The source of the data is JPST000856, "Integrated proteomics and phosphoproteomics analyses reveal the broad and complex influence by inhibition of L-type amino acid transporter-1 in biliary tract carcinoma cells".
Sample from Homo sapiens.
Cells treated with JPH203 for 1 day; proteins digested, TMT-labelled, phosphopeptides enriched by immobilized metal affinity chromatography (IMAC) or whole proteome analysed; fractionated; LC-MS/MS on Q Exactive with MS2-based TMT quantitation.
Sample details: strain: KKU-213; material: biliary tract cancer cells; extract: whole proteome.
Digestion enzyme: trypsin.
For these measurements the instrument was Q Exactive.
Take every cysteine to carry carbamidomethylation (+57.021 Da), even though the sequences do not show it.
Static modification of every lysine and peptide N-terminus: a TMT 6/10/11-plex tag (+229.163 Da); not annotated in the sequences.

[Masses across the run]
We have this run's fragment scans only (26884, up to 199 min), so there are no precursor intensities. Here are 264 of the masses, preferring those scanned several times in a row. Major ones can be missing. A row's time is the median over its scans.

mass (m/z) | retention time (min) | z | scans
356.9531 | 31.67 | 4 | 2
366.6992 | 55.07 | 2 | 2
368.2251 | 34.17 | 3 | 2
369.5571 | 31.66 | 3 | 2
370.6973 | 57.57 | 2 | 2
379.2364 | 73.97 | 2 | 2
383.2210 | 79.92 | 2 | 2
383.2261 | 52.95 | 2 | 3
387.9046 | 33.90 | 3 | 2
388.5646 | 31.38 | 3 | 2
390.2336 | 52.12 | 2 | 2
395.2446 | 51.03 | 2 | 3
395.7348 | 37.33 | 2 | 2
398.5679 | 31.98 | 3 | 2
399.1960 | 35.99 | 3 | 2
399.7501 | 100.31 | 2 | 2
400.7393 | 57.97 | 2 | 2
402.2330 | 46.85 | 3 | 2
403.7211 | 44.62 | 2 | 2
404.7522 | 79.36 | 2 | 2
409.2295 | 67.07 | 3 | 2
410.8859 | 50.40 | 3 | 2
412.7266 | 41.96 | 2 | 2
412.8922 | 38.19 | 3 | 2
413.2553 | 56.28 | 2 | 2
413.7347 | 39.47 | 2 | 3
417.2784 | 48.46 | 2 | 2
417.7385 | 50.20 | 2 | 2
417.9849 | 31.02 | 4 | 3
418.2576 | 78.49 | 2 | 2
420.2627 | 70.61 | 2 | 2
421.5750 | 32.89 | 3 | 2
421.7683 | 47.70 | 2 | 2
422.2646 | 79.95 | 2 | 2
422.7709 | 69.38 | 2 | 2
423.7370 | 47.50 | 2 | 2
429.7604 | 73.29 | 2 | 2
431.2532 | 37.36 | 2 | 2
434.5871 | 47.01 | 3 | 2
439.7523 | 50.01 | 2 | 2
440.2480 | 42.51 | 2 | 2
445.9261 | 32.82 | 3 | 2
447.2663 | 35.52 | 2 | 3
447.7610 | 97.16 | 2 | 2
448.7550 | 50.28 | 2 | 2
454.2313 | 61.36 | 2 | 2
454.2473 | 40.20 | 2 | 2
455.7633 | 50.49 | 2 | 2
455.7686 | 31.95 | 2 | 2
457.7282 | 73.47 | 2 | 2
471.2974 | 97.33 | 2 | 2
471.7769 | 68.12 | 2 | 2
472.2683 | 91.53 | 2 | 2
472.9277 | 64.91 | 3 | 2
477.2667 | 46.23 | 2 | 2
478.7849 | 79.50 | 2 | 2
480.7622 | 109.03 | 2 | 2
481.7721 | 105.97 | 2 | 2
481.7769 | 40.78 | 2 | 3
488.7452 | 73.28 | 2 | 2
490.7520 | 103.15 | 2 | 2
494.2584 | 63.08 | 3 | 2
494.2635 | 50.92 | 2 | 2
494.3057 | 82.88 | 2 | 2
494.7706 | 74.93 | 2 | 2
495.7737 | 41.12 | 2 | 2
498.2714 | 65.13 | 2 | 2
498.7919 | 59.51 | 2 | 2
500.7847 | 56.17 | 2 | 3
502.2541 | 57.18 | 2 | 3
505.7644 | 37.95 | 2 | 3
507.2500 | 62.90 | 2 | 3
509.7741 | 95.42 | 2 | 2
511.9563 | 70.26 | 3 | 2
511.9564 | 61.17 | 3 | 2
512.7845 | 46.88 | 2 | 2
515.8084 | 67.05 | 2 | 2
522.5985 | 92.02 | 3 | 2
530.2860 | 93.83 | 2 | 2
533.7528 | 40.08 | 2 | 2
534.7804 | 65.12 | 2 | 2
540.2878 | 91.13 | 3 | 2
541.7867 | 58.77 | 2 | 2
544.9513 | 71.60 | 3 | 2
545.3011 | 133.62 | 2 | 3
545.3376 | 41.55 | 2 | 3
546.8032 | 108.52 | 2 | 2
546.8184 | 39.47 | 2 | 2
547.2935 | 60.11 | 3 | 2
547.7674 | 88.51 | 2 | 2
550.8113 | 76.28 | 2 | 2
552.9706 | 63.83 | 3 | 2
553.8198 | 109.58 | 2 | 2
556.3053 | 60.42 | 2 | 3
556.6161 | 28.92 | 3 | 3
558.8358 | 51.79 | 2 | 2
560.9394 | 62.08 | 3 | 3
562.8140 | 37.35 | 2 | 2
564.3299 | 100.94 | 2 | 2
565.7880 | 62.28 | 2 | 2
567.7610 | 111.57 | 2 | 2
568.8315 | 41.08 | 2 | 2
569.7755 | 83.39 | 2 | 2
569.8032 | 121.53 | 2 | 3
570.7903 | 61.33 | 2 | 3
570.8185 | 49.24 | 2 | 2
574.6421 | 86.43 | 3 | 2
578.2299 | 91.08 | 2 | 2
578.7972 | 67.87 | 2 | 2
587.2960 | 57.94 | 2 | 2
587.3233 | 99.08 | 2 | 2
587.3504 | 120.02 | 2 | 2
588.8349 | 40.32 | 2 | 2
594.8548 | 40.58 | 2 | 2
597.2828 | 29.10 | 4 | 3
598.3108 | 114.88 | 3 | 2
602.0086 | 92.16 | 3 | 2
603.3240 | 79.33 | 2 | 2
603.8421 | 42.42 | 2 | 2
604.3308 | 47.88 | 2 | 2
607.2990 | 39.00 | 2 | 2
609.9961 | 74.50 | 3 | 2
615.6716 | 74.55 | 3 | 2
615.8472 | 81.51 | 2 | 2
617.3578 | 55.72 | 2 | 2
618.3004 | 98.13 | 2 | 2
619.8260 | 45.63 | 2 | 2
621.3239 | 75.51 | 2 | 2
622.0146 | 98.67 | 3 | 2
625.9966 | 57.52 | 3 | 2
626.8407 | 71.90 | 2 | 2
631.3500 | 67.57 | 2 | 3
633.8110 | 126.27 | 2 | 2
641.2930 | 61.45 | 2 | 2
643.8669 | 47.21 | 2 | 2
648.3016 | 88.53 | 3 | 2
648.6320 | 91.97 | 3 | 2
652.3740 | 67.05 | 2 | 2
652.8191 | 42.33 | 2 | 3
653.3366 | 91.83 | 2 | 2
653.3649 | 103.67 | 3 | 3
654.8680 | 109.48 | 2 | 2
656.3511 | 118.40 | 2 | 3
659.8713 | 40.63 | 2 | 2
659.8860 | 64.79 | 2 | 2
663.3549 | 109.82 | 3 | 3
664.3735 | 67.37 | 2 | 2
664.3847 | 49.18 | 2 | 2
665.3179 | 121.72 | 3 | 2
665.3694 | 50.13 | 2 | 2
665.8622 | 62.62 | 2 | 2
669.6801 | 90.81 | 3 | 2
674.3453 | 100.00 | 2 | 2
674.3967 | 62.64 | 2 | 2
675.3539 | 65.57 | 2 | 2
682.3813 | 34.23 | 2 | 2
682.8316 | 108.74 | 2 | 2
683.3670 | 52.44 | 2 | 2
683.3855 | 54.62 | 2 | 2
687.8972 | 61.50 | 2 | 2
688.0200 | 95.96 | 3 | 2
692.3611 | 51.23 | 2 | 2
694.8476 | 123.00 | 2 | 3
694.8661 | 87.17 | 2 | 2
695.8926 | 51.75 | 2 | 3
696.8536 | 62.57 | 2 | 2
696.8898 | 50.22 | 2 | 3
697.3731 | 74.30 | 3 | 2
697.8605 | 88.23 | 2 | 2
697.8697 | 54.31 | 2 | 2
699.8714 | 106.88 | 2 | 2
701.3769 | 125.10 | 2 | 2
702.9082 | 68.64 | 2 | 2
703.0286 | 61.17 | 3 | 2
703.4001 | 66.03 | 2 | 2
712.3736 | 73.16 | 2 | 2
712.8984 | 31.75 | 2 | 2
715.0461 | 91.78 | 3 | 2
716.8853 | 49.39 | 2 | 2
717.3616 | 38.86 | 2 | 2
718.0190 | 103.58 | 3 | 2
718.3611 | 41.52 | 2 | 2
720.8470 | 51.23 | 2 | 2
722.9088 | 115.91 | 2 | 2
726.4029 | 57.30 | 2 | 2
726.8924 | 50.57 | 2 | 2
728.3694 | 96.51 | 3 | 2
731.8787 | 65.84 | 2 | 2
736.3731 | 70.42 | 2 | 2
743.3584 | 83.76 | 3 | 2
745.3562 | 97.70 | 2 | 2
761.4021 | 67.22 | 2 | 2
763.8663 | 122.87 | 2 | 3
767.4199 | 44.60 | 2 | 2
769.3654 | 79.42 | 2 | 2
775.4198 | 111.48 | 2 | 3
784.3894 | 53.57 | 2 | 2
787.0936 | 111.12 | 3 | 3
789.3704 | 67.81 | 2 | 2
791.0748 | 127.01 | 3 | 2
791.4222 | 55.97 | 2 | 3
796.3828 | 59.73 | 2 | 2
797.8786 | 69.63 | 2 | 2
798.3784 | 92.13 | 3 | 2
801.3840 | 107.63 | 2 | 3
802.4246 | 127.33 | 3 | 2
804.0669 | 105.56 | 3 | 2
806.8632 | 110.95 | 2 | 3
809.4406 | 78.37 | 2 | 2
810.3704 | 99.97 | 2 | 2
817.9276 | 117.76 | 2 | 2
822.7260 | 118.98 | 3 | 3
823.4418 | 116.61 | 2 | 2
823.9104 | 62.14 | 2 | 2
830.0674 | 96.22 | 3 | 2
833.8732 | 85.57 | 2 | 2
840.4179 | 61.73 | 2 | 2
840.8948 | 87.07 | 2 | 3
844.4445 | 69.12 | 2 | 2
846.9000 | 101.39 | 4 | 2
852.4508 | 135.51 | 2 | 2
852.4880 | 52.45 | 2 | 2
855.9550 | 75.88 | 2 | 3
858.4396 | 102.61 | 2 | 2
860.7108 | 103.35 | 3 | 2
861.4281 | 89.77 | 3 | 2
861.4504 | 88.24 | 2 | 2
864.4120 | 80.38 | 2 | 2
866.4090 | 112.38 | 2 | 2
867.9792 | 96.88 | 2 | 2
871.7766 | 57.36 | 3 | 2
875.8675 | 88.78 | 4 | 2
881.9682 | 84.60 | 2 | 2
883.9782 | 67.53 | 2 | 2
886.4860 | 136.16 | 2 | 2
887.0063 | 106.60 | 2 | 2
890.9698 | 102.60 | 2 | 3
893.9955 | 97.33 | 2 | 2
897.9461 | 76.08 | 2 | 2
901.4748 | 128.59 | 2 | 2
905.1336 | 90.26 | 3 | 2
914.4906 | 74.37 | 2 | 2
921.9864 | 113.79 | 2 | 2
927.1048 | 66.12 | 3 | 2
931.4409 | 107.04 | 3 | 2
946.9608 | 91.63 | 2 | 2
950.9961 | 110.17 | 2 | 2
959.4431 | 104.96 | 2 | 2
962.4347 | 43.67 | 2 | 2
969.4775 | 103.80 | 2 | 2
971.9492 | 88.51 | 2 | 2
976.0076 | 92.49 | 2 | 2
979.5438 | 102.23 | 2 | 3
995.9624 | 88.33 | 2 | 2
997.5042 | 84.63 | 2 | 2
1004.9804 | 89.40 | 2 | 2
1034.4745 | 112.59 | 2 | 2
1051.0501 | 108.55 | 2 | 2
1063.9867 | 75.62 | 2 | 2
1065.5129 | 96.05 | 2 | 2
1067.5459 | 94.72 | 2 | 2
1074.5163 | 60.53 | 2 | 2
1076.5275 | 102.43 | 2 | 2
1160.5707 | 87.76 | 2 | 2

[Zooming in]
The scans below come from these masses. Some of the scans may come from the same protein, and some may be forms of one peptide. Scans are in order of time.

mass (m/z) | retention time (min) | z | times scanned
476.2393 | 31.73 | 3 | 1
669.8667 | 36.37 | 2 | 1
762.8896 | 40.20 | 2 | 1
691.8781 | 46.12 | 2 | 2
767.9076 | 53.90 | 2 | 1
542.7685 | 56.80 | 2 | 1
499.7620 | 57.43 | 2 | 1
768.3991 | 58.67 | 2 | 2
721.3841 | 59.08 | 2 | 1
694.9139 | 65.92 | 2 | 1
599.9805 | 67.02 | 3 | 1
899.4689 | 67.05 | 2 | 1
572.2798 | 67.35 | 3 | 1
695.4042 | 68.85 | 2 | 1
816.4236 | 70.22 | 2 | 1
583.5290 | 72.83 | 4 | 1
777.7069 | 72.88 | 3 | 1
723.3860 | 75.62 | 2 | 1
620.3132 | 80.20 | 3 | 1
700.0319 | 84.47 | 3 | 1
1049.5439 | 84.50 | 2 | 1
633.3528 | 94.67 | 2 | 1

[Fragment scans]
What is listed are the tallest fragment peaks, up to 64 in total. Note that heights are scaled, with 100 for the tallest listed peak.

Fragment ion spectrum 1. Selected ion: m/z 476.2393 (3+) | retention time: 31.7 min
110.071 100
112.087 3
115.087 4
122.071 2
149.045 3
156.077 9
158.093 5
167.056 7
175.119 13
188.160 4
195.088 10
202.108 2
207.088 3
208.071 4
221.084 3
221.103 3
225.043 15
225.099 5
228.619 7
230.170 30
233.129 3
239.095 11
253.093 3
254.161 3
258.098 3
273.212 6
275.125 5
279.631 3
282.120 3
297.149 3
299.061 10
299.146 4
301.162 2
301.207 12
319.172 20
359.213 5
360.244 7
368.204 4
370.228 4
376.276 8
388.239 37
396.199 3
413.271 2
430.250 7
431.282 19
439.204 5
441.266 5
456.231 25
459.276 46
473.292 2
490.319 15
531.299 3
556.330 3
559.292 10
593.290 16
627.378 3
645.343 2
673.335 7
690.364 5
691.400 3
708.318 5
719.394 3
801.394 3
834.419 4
Peptide call: ASAPYN[Deamidated]HHGSR, high
Peak annotations: 110.07 = immonium H; 112.09 = immonium R-NH3; 158.09 = y1-NH3; 175.12 = y1; 195.09 = internal HG; 225.10 = internal N[Deamidated]H-CO; 228.62 = y4(2+); 230.17 = intact tag; 253.09 = internal N[Deamidated]H; 273.21 = a1; 275.13 = internal HH; 282.12 = internal HGS; 297.15 = y5(2+); 301.16 = y3-H2O; 301.21 = b1; 319.17 = y3; 360.24 = a2; 370.23 = b2-H2O; 388.24 = b2; 431.28 = a3; 439.20 = y4-NH3; 441.27 = b3-H2O; 456.23 = y4; 459.28 = b3; 556.33 = b4; 593.29 = y5; 691.40 = a5; 708.32 = y6; 719.39 = b5; 834.42 = b6

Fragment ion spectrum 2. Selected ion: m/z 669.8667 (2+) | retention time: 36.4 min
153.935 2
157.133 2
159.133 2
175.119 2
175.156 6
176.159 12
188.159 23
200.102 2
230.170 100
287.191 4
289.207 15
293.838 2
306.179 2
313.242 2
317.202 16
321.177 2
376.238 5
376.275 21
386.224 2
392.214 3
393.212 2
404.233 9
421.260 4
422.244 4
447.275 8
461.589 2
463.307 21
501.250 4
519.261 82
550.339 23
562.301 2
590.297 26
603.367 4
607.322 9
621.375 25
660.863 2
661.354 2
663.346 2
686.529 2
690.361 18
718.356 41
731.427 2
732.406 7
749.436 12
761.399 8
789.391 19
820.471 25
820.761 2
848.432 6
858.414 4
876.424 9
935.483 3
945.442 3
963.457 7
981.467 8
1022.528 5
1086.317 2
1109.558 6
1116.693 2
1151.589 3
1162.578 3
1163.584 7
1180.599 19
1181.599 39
Peptide call: SSDAQASSK, high
Peak annotations: 200.10 = internal AQ; 230.17 = intact tag; 289.21 = a1; 317.20 = b1; 376.24 = a2; 376.28 = y1; 386.22 = b2-H2O; 404.23 = b2; 463.31 = y2; 501.25 = b3-H2O; 519.26 = b3; 550.34 = y3; 562.30 = a4; 590.30 = b4; 603.37 = y4-H2O; 621.38 = y4; 660.86 = parent-H2O(2+); 661.35 = parent-NH3(2+); 690.36 = a5; 718.36 = b5; 731.43 = y5-H2O; 732.41 = y5-NH3; 749.44 = y5; 761.40 = a6; 789.39 = b6; 820.47 = y6; 848.43 = a7; 858.41 = b7-H2O; 876.42 = b7; 945.44 = b8-H2O; 963.46 = b8; 1022.53 = y8

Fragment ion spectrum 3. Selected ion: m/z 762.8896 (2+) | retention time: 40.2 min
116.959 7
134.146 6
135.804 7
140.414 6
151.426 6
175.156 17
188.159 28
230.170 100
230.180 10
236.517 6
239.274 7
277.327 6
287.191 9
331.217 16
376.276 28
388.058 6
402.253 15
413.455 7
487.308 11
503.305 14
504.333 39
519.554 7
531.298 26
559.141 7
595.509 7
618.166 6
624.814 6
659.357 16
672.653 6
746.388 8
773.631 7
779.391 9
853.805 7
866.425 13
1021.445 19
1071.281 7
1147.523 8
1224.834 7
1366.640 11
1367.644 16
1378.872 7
Peptide call: TAEQSCDQK, high
Peak annotations: 230.17 = intact tag; 331.22 = b1; 376.28 = y1; 402.25 = b2; 487.31 = y2-NH3; 503.31 = a3; 504.33 = y2; 531.30 = b3; 659.36 = b4; 746.39 = b5; 779.39 = y4; 866.43 = y5; 1021.45 = b7

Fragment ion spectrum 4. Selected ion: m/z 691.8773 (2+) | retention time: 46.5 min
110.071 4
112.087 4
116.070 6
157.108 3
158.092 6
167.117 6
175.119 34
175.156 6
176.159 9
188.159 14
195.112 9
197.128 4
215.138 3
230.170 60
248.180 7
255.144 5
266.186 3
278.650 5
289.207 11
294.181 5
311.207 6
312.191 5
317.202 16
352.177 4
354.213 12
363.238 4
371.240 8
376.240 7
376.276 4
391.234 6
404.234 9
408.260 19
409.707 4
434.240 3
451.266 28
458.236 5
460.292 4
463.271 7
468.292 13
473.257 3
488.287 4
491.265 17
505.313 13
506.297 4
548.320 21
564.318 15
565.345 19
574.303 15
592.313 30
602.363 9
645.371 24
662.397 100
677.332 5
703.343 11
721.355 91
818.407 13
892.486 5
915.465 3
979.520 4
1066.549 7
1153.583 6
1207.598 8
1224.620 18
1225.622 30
Peptide call: SSSTEPPPPVR, high
Peak annotations: 112.09 = immonium R-NH3; 157.11 = y1-H2O; 158.09 = y1-NH3; 167.12 = internal PP-CO; 175.12 = y1; 195.11 = internal PP; 197.13 = internal PV; 230.17 = intact tag; 289.21 = a1; 294.18 = internal PPV; 317.20 = b1; 354.21 = y3-NH3; 371.24 = y3; 376.24 = a2; 391.23 = internal PPPV; 404.23 = b2; 451.27 = y4-NH3; 463.27 = a3; 468.29 = y4; 473.26 = b3-H2O; 488.29 = internal PPPPV; 491.27 = b3; 548.32 = y5-NH3; 564.32 = a4; 565.35 = y5; 574.30 = b4-H2O; 592.31 = b4; 645.37 = y6-NH3; 662.40 = y6; 703.34 = b5-H2O; 721.36 = b5; 818.41 = b6; 892.49 = y8; 915.47 = b7; 979.52 = y9; 1066.55 = y10

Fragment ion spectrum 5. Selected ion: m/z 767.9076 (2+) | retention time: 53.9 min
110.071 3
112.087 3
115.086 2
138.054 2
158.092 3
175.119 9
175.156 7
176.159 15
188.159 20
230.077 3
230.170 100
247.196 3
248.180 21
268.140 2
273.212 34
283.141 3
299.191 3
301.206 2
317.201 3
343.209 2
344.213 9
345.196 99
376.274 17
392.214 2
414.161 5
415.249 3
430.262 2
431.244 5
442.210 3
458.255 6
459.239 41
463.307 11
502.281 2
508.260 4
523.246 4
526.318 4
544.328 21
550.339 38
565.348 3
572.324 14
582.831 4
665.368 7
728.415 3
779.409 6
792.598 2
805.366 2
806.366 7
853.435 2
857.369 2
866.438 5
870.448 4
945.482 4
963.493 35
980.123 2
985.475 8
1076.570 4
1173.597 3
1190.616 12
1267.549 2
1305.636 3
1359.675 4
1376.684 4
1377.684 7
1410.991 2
Peptide call: N[Deamidated]NLPSNDSSK, high
Peak annotations: 230.08 = internal ND; 230.17 = intact tag; 317.20 = a1; 345.20 = b1; 376.27 = y1; 414.16 = internal PSND; 431.24 = a2; 442.21 = b2-NH3; 459.24 = b2; 463.31 = y2; 544.33 = a3; 550.34 = y3; 572.32 = b3; 665.37 = y4; 779.41 = y5; 866.44 = y6; 870.45 = b6; 945.48 = y7-H2O; 963.49 = y7; 985.48 = b7; 1076.57 = y8; 1173.60 = y9-NH3; 1190.62 = y9

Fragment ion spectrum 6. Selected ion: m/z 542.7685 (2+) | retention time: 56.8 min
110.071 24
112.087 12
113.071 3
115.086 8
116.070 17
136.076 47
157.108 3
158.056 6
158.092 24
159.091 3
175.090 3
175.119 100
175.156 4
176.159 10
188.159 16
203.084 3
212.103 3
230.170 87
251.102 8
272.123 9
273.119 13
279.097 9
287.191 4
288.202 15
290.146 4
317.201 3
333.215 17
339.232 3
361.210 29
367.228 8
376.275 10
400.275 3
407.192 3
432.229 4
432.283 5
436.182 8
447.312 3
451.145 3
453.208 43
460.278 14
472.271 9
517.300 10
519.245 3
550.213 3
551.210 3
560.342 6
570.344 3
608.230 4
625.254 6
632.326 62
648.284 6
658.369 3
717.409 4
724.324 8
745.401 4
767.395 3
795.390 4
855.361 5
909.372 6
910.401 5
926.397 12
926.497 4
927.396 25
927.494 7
Peptide call: MVGDYDR, high
Peak annotations: 112.09 = immonium R-NH3; 136.08 = immonium Y; 157.11 = y1-H2O; 158.09 = y1-NH3; 175.12 = y1; 230.17 = intact tag; 251.10 = internal DY-CO; 272.12 = internal VGD; 273.12 = y2-NH3; 279.10 = internal DY; 290.15 = y2; 333.22 = a1; 361.21 = b1; 432.28 = a2; 436.18 = y3-NH3; 451.15 = internal GDYD; 453.21 = y3; 460.28 = b2; 517.30 = b3; 551.21 = y4-NH3; 608.23 = y5-NH3; 625.25 = y5; 632.33 = b4; 724.32 = y6; 767.40 = a5; 795.39 = b5

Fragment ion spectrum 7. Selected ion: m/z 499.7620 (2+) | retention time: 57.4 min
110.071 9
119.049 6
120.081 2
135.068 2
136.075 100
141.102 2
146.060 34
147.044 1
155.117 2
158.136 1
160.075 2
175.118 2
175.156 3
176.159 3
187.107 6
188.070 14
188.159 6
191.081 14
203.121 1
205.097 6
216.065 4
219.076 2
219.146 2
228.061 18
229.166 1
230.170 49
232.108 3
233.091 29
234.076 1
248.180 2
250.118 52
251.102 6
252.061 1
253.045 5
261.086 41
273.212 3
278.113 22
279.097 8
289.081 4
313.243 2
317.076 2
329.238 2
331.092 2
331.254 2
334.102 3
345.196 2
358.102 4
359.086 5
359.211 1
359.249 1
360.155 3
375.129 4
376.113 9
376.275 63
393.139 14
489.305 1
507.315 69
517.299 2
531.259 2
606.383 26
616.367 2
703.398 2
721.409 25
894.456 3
Peptide call: no reliable match

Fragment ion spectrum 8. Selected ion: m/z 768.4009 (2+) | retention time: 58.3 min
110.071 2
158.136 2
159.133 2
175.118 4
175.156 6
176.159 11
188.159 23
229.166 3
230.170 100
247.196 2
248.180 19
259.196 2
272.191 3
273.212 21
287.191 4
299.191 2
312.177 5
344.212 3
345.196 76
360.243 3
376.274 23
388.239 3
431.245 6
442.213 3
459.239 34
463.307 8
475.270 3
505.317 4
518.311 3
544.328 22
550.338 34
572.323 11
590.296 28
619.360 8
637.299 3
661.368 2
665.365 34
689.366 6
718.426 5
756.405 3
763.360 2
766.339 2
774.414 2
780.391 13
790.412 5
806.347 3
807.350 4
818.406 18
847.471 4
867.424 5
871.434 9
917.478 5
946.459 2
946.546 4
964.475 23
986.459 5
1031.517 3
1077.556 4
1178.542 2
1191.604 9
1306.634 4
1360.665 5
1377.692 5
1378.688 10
Compared with scan 5, the neutral mass is about 0.99 Da heavier. Shared peaks include that scan's b1, b2, b3, y1, y2, y3 and y4. Shifted by that mass: scan 5's b6 to 871.43, b7 to 986.46, y5 to 780.39, y6 to 867.42, y7 to 964.48.
Peptide call: N[Deamidated]NLPSN[Deamidated]DSSK, high
Peak annotations: 230.17 = intact tag; 345.20 = b1; 376.27 = y1; 431.25 = a2; 442.21 = b2-NH3; 459.24 = b2; 463.31 = y2; 544.33 = a3; 550.34 = y3; 572.32 = b3; 665.37 = y4; 756.41 = b5; 763.36 = y5-NH3; 780.39 = y5; 867.42 = y6; 871.43 = b6; 946.46 = y7-H2O; 964.48 = y7; 986.46 = b7; 1077.56 = y8; 1191.60 = y9

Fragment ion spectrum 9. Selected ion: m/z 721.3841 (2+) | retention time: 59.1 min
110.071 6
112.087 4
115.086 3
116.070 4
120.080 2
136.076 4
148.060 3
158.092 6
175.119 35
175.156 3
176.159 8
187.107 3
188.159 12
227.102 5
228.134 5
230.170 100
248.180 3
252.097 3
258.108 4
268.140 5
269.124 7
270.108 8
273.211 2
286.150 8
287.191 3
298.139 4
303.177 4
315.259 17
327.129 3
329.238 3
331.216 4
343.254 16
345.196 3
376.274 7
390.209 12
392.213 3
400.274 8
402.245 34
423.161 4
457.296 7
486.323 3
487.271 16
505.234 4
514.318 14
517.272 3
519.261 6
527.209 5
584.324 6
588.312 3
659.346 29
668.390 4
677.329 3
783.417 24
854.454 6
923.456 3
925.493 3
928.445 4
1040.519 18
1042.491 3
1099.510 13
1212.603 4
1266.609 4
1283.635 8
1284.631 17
Peptide call: IGGGPGDAADVQR, high
Peak annotations: 112.09 = immonium R-NH3; 158.09 = y1-NH3; 175.12 = y1; 228.13 = internal VQ; 230.17 = intact tag; 258.11 = internal DAA; 269.12 = internal GGGP; 270.11 = internal PGD; 286.15 = y2-NH3; 303.18 = y2; 315.26 = a1; 327.13 = internal GPGD; 343.25 = b1; 400.27 = b2; 402.25 = y3; 457.30 = b3; 486.32 = a4; 514.32 = b4; 517.27 = y4; 527.21 = internal PGDAAD; 588.31 = y5; 659.35 = y6; 668.39 = b6; 783.42 = b7; 854.45 = b8; 925.49 = b9; 928.45 = y9; 1040.52 = b10; 1042.49 = y11; 1099.51 = y12

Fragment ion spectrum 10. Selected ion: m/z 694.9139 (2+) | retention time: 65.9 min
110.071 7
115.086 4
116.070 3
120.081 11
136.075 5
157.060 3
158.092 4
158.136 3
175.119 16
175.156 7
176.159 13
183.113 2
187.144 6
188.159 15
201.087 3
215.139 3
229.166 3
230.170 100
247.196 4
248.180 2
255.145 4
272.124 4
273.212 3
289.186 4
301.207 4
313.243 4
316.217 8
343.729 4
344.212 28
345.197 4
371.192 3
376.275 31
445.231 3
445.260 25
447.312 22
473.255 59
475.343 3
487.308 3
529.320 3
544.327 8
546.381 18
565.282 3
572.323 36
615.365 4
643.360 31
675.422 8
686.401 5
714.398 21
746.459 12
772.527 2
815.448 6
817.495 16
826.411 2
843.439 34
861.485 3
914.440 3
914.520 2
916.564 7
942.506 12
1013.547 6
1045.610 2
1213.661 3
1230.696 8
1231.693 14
Peptide call: NEVAAEVAK, high
Peak annotations: 201.09 = internal AE; 230.17 = intact tag; 272.12 = internal AAE; 316.22 = a1; 344.21 = b1; 371.19 = internal EVAA; 376.28 = y1; 445.26 = a2; 447.31 = y2; 473.26 = b2; 544.33 = a3; 546.38 = y3; 572.32 = b3; 615.37 = a4; 643.36 = b4; 675.42 = y4; 686.40 = parent-NH3(2+); 714.40 = b5; 746.46 = y5; 815.45 = a6; 817.50 = y6; 826.41 = b6-NH3; 843.44 = b6; 916.56 = y7; 942.51 = b7; 1013.55 = b8; 1045.61 = y8

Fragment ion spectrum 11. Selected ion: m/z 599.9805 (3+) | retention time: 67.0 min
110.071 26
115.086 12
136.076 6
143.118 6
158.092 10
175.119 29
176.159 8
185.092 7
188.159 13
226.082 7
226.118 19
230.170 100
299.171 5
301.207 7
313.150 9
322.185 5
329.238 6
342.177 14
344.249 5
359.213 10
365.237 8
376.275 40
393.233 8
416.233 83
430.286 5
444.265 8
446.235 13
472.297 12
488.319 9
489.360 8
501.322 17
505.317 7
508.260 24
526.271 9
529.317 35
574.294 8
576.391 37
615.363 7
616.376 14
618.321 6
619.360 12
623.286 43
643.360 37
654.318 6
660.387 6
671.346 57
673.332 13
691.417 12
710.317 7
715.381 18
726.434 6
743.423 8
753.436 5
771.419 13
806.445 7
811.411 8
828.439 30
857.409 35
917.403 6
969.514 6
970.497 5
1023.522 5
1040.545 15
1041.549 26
Peptide call: ADLNQGIGEPQSPSR, high
Peak annotations: 158.09 = y1-NH3; 175.12 = y1; 230.17 = intact tag; 299.17 = internal QGI; 301.21 = b1; 313.15 = internal PQS; 342.18 = y3-NH3; 416.23 = b2; 446.24 = y4; 501.32 = a3; 529.32 = b3; 574.29 = y5; 615.36 = a4; 643.36 = b4; 654.32 = y6-NH3; 671.35 = y6; 743.42 = a5; 771.42 = b5; 811.41 = b6-NH3; 828.44 = b6; 857.41 = y8; 970.50 = y9

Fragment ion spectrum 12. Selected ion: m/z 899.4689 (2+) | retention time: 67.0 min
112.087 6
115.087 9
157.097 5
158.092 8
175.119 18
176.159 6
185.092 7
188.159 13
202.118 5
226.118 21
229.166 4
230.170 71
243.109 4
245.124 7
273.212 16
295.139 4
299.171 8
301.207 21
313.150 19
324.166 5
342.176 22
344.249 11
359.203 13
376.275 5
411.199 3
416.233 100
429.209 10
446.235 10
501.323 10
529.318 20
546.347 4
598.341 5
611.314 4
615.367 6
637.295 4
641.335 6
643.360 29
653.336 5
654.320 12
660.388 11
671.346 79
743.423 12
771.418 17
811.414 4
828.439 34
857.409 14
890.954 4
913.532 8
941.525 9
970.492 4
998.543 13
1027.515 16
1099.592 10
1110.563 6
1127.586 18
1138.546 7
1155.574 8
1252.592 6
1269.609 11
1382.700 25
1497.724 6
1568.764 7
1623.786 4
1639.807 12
Same neutral mass as scan 11, in a different charge state and at about the same time. Recurring here: scan 11's b4, b5, b6, y1, y4, y6, y8 and y9.
Peptide call: ADLNQGIGEPQSPSR, high
Peak annotations: 112.09 = immonium R-NH3; 157.10 = internal SP-CO; 158.09 = y1-NH3; 175.12 = y1; 185.09 = internal SP; 226.12 = internal PQ; 230.17 = intact tag; 243.11 = internal NQ; 245.12 = y2-NH3; 273.21 = a1; 295.14 = internal PQS-H2O; 299.17 = internal QGI; 301.21 = b1; 313.15 = internal PQS; 342.18 = y3-NH3; 359.20 = y3; 416.23 = b2; 429.21 = y8(2+); 446.24 = y4; 501.32 = a3; 529.32 = b3; 615.37 = a4; 643.36 = b4; 653.34 = y6-H2O; 654.32 = y6-NH3; 671.35 = y6; 743.42 = a5; 771.42 = b5; 811.41 = b6-NH3; 828.44 = b6; 857.41 = y8; 890.95 = parent-NH3(2+); 913.53 = a7; 941.53 = b7; 970.49 = y9; 998.54 = b8; 1027.52 = y10; 1099.59 = a9; 1110.56 = b9-NH3; 1127.59 = b9; 1138.55 = y11-NH3; 1155.57 = y11; 1252.59 = y12-NH3; 1269.61 = y12; 1382.70 = y13; 1497.72 = y14

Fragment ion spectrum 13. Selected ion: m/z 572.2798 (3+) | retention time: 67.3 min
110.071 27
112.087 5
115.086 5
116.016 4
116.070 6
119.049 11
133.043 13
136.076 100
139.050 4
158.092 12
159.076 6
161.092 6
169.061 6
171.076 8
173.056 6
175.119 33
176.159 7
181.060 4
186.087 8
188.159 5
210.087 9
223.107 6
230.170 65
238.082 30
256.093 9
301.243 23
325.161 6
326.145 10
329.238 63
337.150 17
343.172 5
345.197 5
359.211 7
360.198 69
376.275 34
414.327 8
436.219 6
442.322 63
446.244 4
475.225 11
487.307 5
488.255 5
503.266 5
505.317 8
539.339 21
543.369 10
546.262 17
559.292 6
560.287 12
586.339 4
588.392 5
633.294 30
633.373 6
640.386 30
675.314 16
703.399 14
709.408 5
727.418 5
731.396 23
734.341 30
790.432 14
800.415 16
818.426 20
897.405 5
Peptide call: VIECSYTSADGQR, high
Peak annotations: 112.09 = immonium R-NH3; 133.04 = immonium C(cam); 136.08 = immonium Y; 158.09 = y1-NH3; 159.08 = internal SA; 173.06 = internal DG; 175.12 = y1; 186.09 = internal GQ; 230.17 = intact tag; 301.24 = a1; 329.24 = b1; 343.17 = y3-NH3; 360.20 = y3; 414.33 = a2; 442.32 = b2; 475.23 = y4; 543.37 = a3; 546.26 = y5; 633.29 = y6; 703.40 = a4; 731.40 = b4; 734.34 = y7; 790.43 = a5; 800.42 = b5-H2O; 818.43 = b5; 897.41 = y8

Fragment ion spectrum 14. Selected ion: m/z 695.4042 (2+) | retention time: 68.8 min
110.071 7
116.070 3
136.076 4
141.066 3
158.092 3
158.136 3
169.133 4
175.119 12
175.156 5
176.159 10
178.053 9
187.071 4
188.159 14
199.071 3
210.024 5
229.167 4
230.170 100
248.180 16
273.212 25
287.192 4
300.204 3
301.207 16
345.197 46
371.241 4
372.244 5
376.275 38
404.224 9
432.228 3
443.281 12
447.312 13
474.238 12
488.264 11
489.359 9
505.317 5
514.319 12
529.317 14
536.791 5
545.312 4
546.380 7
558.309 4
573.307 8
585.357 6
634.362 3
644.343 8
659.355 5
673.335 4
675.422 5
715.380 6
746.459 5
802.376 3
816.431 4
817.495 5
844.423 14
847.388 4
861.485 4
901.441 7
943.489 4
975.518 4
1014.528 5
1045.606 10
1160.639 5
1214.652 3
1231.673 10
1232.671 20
Relative to scan 10, this peptide measures about 0.98 Da heavier. The peaks in common include that scan's y1, y2, y3, y4, y5, y6 and y8. Shifted by that mass: scan 10's b1 to 345.20, b2 to 474.24, b3 to 573.31, b4 to 644.34, b5 to 715.38.
Peptide call: N[Deamidated]EVAAEVAK, high
Peak annotations: 230.17 = intact tag; 345.20 = b1; 376.28 = y1; 447.31 = y2; 474.24 = b2; 545.31 = a3; 546.38 = y3; 573.31 = b3; 644.34 = b4; 675.42 = y4; 715.38 = b5; 746.46 = y5; 816.43 = a6; 817.50 = y6; 844.42 = b6; 943.49 = b7; 1014.53 = b8; 1045.61 = y8

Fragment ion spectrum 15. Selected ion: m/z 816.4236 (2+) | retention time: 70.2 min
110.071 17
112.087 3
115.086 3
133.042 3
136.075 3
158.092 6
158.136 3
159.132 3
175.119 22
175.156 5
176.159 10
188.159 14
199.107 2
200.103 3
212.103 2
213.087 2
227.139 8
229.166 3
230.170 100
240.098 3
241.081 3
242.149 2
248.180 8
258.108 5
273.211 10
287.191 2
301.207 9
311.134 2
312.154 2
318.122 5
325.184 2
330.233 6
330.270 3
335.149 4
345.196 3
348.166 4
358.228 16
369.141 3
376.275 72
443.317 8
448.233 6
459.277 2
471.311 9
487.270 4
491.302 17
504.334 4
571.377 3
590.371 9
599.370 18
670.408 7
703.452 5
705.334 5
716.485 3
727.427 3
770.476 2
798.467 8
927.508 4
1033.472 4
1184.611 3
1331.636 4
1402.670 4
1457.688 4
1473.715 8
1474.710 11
Peptide call: AGLQAQEQELCR, high
Peak annotations: 112.09 = immonium R-NH3; 133.04 = immonium C(cam); 158.09 = y1-NH3; 175.12 = y1; 230.17 = intact tag; 273.21 = a1; 301.21 = b1; 318.12 = y2-NH3; 330.23 = a2; 335.15 = y2; 358.23 = b2; 443.32 = a3; 448.23 = y3; 471.31 = b3; 571.38 = a4; 599.37 = b4; 670.41 = b5; 705.33 = y5; 770.48 = a6; 798.47 = b6; 927.51 = b7; 1033.47 = y8; 1184.61 = b9; 1331.64 = y11

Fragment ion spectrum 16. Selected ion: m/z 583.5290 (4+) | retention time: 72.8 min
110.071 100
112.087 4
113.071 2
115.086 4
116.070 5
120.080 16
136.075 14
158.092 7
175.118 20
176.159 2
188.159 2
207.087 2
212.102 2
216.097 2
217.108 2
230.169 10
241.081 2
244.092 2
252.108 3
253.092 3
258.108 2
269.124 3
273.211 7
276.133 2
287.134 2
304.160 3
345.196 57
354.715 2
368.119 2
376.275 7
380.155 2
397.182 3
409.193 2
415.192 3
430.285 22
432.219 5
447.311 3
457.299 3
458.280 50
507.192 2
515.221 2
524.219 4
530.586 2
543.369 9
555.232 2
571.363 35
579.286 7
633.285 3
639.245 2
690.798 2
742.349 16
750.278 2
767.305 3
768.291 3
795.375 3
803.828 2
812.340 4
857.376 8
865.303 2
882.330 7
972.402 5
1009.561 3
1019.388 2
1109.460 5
Peptide call: DLLHNEDRHDDYFQER, high
Peak annotations: 110.07 = immonium H; 112.09 = immonium R-NH3; 120.08 = immonium F; 136.08 = immonium Y; 158.09 = y1-NH3; 175.12 = y1; 216.10 = internal NE-CO; 230.17 = intact tag; 244.09 = internal NE; 252.11 = internal HN; 253.09 = internal HD; 258.11 = internal QE; 276.13 = internal FQ; 287.13 = y2-NH3; 304.16 = y2; 345.20 = b1; 354.72 = b4(2+); 368.12 = internal HDD; 409.19 = internal DRH; 415.19 = y3-NH3; 430.29 = a2; 432.22 = y3; 458.28 = b2; 515.22 = internal NEDR; 524.22 = internal DRHD; 530.59 = b11(3+); 543.37 = a3; 555.23 = y8(2+); 571.36 = b3; 579.29 = y4; 633.29 = y9(2+); 690.80 = y10(2+); 742.35 = y5; 795.38 = b11(2+); 803.83 = y12-NH3(2+); 812.34 = y12(2+); 857.38 = y6; 972.40 = y7; 1109.46 = y8

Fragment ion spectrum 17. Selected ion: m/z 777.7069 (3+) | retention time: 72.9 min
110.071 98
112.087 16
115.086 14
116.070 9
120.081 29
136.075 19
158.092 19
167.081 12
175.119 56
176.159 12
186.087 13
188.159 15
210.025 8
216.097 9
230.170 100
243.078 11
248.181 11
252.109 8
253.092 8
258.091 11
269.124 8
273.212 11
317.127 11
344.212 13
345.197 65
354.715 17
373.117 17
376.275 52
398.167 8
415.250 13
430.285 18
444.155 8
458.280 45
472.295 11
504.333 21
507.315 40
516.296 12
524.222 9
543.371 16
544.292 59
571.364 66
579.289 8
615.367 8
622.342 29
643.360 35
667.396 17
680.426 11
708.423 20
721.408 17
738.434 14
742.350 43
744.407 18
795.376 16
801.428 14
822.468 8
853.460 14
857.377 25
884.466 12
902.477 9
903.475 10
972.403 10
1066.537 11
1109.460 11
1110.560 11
The same neutral mass as scan 16, in a different charge state and at about the same time. Recurring here: that scan's b4(2+), b11(2+), y1, y4, y5, y6, y7 and y8.
Peptide call: DLLHNEDRHDDYFQER, high
Peak annotations: 110.07 = immonium H; 112.09 = immonium R-NH3; 120.08 = immonium F; 136.08 = immonium Y; 158.09 = y1-NH3; 175.12 = y1; 230.17 = intact tag; 252.11 = internal HN; 253.09 = internal HD; 345.20 = b1; 354.72 = b4(2+); 430.29 = a2; 458.28 = b2; 524.22 = internal DRHD; 543.37 = a3; 571.36 = b3; 579.29 = y4; 680.43 = a4; 708.42 = b4; 742.35 = y5; 795.38 = b11(2+); 822.47 = b5; 857.38 = y6; 972.40 = y7; 1066.54 = b7; 1109.46 = y8

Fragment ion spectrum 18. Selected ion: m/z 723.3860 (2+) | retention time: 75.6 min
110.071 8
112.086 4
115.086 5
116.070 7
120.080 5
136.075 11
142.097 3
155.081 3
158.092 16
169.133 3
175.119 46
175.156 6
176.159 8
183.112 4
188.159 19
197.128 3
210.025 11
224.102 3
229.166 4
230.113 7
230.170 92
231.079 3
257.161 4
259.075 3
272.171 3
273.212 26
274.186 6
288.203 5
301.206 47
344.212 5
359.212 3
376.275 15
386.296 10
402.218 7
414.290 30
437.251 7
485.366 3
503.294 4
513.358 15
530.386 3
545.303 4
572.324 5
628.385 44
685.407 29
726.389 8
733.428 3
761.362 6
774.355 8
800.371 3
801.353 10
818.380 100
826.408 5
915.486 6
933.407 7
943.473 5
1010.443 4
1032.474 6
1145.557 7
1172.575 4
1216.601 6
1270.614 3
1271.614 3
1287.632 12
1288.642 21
Peptide call: ALVDGPCTQ[Deamidated]VR, low
Peak annotations: 112.09 = immonium R-NH3; 155.08 = internal GP; 158.09 = y1-NH3; 175.12 = y1; 230.17 = intact tag; 257.16 = y2-NH3; 273.21 = a1; 274.19 = y2; 301.21 = b1; 386.30 = a2; 414.29 = b2; 485.37 = a3; 513.36 = b3; 628.39 = b4; 685.41 = b5; 761.36 = y6; 800.37 = y7-H2O; 801.35 = y7-NH3; 818.38 = y7; 933.41 = y8; 1032.47 = y9; 1145.56 = y10; 1172.58 = b9

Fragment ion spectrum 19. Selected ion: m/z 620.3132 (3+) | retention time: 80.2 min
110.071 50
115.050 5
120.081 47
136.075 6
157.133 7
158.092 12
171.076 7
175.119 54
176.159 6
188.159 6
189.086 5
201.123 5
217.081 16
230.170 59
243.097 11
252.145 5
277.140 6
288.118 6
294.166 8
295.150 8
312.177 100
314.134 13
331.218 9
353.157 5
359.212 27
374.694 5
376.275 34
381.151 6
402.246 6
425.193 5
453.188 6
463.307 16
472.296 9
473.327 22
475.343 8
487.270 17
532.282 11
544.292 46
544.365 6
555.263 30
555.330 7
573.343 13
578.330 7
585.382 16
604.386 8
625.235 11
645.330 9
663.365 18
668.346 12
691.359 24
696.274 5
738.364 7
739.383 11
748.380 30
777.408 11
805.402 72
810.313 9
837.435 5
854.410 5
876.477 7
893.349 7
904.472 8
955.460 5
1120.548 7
Peptide call: EQGFGGVTDAIGADHR, high
Peak annotations: 110.07 = immonium H; 115.05 = internal GG; 120.08 = immonium F; 158.09 = y1-NH3; 175.12 = y1; 189.09 = internal TD-CO; 201.12 = internal VT; 217.08 = internal TD; 230.17 = intact tag; 288.12 = internal TDA; 294.17 = y2-H2O; 295.15 = y2-NH3; 312.18 = y2; 331.22 = a1; 359.21 = b1; 381.15 = internal GADH; 487.27 = b2; 544.29 = b3; 555.26 = y5; 663.37 = a4; 668.35 = y6; 691.36 = b4; 739.38 = y7; 748.38 = b5; 777.41 = a6; 805.40 = b6; 854.41 = y8; 876.48 = a7; 904.47 = b7; 955.46 = y9; 1120.55 = b9

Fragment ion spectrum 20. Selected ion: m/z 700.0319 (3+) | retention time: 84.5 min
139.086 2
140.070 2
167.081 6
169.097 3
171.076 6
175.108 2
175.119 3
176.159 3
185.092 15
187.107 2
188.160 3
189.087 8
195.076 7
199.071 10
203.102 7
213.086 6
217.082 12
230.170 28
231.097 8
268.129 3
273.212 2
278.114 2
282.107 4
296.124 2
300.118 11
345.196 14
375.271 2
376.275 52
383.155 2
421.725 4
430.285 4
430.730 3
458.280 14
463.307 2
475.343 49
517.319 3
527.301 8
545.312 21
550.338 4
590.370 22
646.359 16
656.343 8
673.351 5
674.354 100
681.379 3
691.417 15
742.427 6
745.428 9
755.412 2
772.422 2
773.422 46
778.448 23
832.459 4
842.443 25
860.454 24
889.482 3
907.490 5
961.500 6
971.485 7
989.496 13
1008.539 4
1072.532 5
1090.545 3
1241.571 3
Peptide call: DLSEVSETTESTDVK, high
Peak annotations: 169.10 = internal VS-H2O; 171.08 = internal ST-H2O; 175.11 = internal TT-CO; 185.09 = internal TT-H2O; 187.11 = internal VS; 189.09 = internal ST; 199.07 = internal SE-H2O; 203.10 = internal TT; 213.09 = internal ET-H2O; 217.08 = internal SE; 230.17 = intact tag; 231.10 = internal ET; 345.20 = b1; 376.28 = y1; 430.29 = a2; 458.28 = b2; 475.34 = y2; 517.32 = a3; 527.30 = b3-H2O; 545.31 = b3; 590.37 = y3; 646.36 = a4; 656.34 = b4-H2O; 674.35 = b4; 691.42 = y4; 745.43 = a5; 755.41 = b5-H2O; 773.42 = b5; 778.45 = y5; 832.46 = a6; 842.44 = b6-H2O; 860.45 = b6; 889.48 = y6-H2O; 907.49 = y6; 961.50 = a7; 971.49 = b7-H2O; 989.50 = b7; 1008.54 = y7; 1072.53 = b8-H2O; 1090.55 = b8

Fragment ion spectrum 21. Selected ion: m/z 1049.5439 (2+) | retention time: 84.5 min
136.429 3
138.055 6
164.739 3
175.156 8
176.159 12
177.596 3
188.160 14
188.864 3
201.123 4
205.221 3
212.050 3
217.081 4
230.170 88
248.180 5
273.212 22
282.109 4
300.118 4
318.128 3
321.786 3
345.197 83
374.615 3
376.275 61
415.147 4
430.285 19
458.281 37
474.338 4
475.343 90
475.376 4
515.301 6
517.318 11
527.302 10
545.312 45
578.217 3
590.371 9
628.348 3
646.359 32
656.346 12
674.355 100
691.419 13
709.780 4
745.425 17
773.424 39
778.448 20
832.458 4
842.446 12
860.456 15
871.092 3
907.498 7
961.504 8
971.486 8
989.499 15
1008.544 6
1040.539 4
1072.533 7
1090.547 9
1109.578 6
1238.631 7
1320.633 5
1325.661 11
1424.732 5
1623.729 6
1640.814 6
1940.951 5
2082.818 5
The same neutral mass as scan 20, at another charge and at about the same time. The peaks in common include scan 20's b8, y1, y2, y3, y4, y5, y6 and y7.
Peptide call: DLSEVSETTESTDVK, high
Peak annotations: 201.12 = internal LS; 217.08 = internal SE; 230.17 = intact tag; 300.12 = internal SET-H2O; 318.13 = internal SET; 345.20 = b1; 376.28 = y1; 430.29 = a2; 458.28 = b2; 475.34 = y2; 517.32 = a3; 527.30 = b3-H2O; 545.31 = b3; 590.37 = y3; 646.36 = a4; 656.35 = b4-H2O; 674.36 = b4; 691.42 = y4; 745.43 = a5; 773.42 = b5; 778.45 = y5; 832.46 = a6; 842.45 = b6-H2O; 860.46 = b6; 907.50 = y6; 961.50 = a7; 971.49 = b7-H2O; 989.50 = b7; 1008.54 = y7; 1040.54 = parent-H2O(2+); 1072.53 = b8-H2O; 1090.55 = b8; 1109.58 = y8; 1238.63 = y9; 1320.63 = b10; 1325.66 = y10; 1424.73 = y11; 1623.73 = b13; 1640.81 = y13

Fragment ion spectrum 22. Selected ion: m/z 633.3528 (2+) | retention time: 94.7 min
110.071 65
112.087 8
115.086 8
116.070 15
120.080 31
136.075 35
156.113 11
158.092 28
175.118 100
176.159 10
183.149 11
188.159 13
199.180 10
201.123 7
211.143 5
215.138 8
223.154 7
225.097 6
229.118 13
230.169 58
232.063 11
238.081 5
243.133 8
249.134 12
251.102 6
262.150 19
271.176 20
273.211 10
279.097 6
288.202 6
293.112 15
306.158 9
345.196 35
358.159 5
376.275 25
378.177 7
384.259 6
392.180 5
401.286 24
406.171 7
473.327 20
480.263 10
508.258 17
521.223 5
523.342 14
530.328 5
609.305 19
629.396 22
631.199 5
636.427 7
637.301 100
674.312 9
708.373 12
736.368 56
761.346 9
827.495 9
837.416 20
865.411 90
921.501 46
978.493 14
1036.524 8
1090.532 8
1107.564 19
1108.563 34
Peptide call: DYEVELLR, high
Peak annotations: 112.09 = immonium R-NH3; 136.08 = immonium Y; 158.09 = y1-NH3; 175.12 = y1; 201.12 = internal EV-CO; 215.14 = internal EL-CO; 229.12 = internal EV; 230.17 = intact tag; 243.13 = internal EL; 271.18 = y2-NH3; 288.20 = y2; 293.11 = internal YE; 345.20 = b1; 358.16 = internal EVE; 384.26 = y3-NH3; 392.18 = internal YEV; 401.29 = y3; 480.26 = a2; 508.26 = b2; 521.22 = internal YEVE; 530.33 = y4; 609.31 = a3; 629.40 = y5; 637.30 = b3; 708.37 = a4; 736.37 = b4; 837.42 = a5; 865.41 = b5; 921.50 = y7; 978.49 = b6

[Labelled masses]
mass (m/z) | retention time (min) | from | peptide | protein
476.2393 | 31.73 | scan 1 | ASAPYN[Deamidated]HHGSR | CPSF7
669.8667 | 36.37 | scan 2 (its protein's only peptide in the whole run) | SSDAQASSK | ACTR5 (rests on one peptide)
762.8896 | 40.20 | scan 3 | TAEQSCDQK | UHRF1
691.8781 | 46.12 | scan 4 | SSSTEPPPPVR | CPSF7
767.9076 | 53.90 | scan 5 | N[Deamidated]NLPSNDSSK | UBTF
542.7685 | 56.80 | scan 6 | MVGDYDR | OCLN
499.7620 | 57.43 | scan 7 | not assigned | -
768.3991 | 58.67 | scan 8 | N[Deamidated]NLPSN[Deamidated]DSSK | UBTF
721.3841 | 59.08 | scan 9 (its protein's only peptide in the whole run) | IGGGPGDAADVQR | RPS6KB2 (rests on one peptide)
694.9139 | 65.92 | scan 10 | NEVAAEVAK | MARS1
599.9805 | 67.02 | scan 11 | ADLNQGIGEPQSPSR | EFHD2
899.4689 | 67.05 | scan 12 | ADLNQGIGEPQSPSR | EFHD2
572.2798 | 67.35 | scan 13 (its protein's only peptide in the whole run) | VIECSYTSADGQR | DHCR7 (rests on one peptide)
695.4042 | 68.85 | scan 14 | N[Deamidated]EVAAEVAK | MARS1
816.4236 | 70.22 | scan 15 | AGLQAQEQELCR | CDC42BPG
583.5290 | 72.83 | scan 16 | DLLHNEDRHDDYFQER | CPSF7
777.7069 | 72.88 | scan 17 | DLLHNEDRHDDYFQER | CPSF7
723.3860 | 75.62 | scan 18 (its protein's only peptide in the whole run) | ALVDGPCTQ[Deamidated]VR (uncertain) | RPL14, if the peptide is right (rests on one peptide)
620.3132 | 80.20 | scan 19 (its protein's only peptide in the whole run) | EQGFGGVTDAIGADHR | DHODH (rests on one peptide)
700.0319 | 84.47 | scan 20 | DLSEVSETTESTDVK | NAA10
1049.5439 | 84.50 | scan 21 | DLSEVSETTESTDVK | NAA10
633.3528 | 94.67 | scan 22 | DYEVELLR | UBTF

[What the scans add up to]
- Scans 1, 4, 16 and 17: 3 peptides of Cleavage and polyadenylation specificity factor subunit 7 (CPSF7, Q8N684). These scans cover residues 46-56, 313-323 and 440-455 of its 471 residues.
- Scans 5, 8 and 22: 2 peptides of Nucleolar transcription factor 1 (UBTF, P17480). These scans cover residues 36-45 and 353-360 of its 764 residues.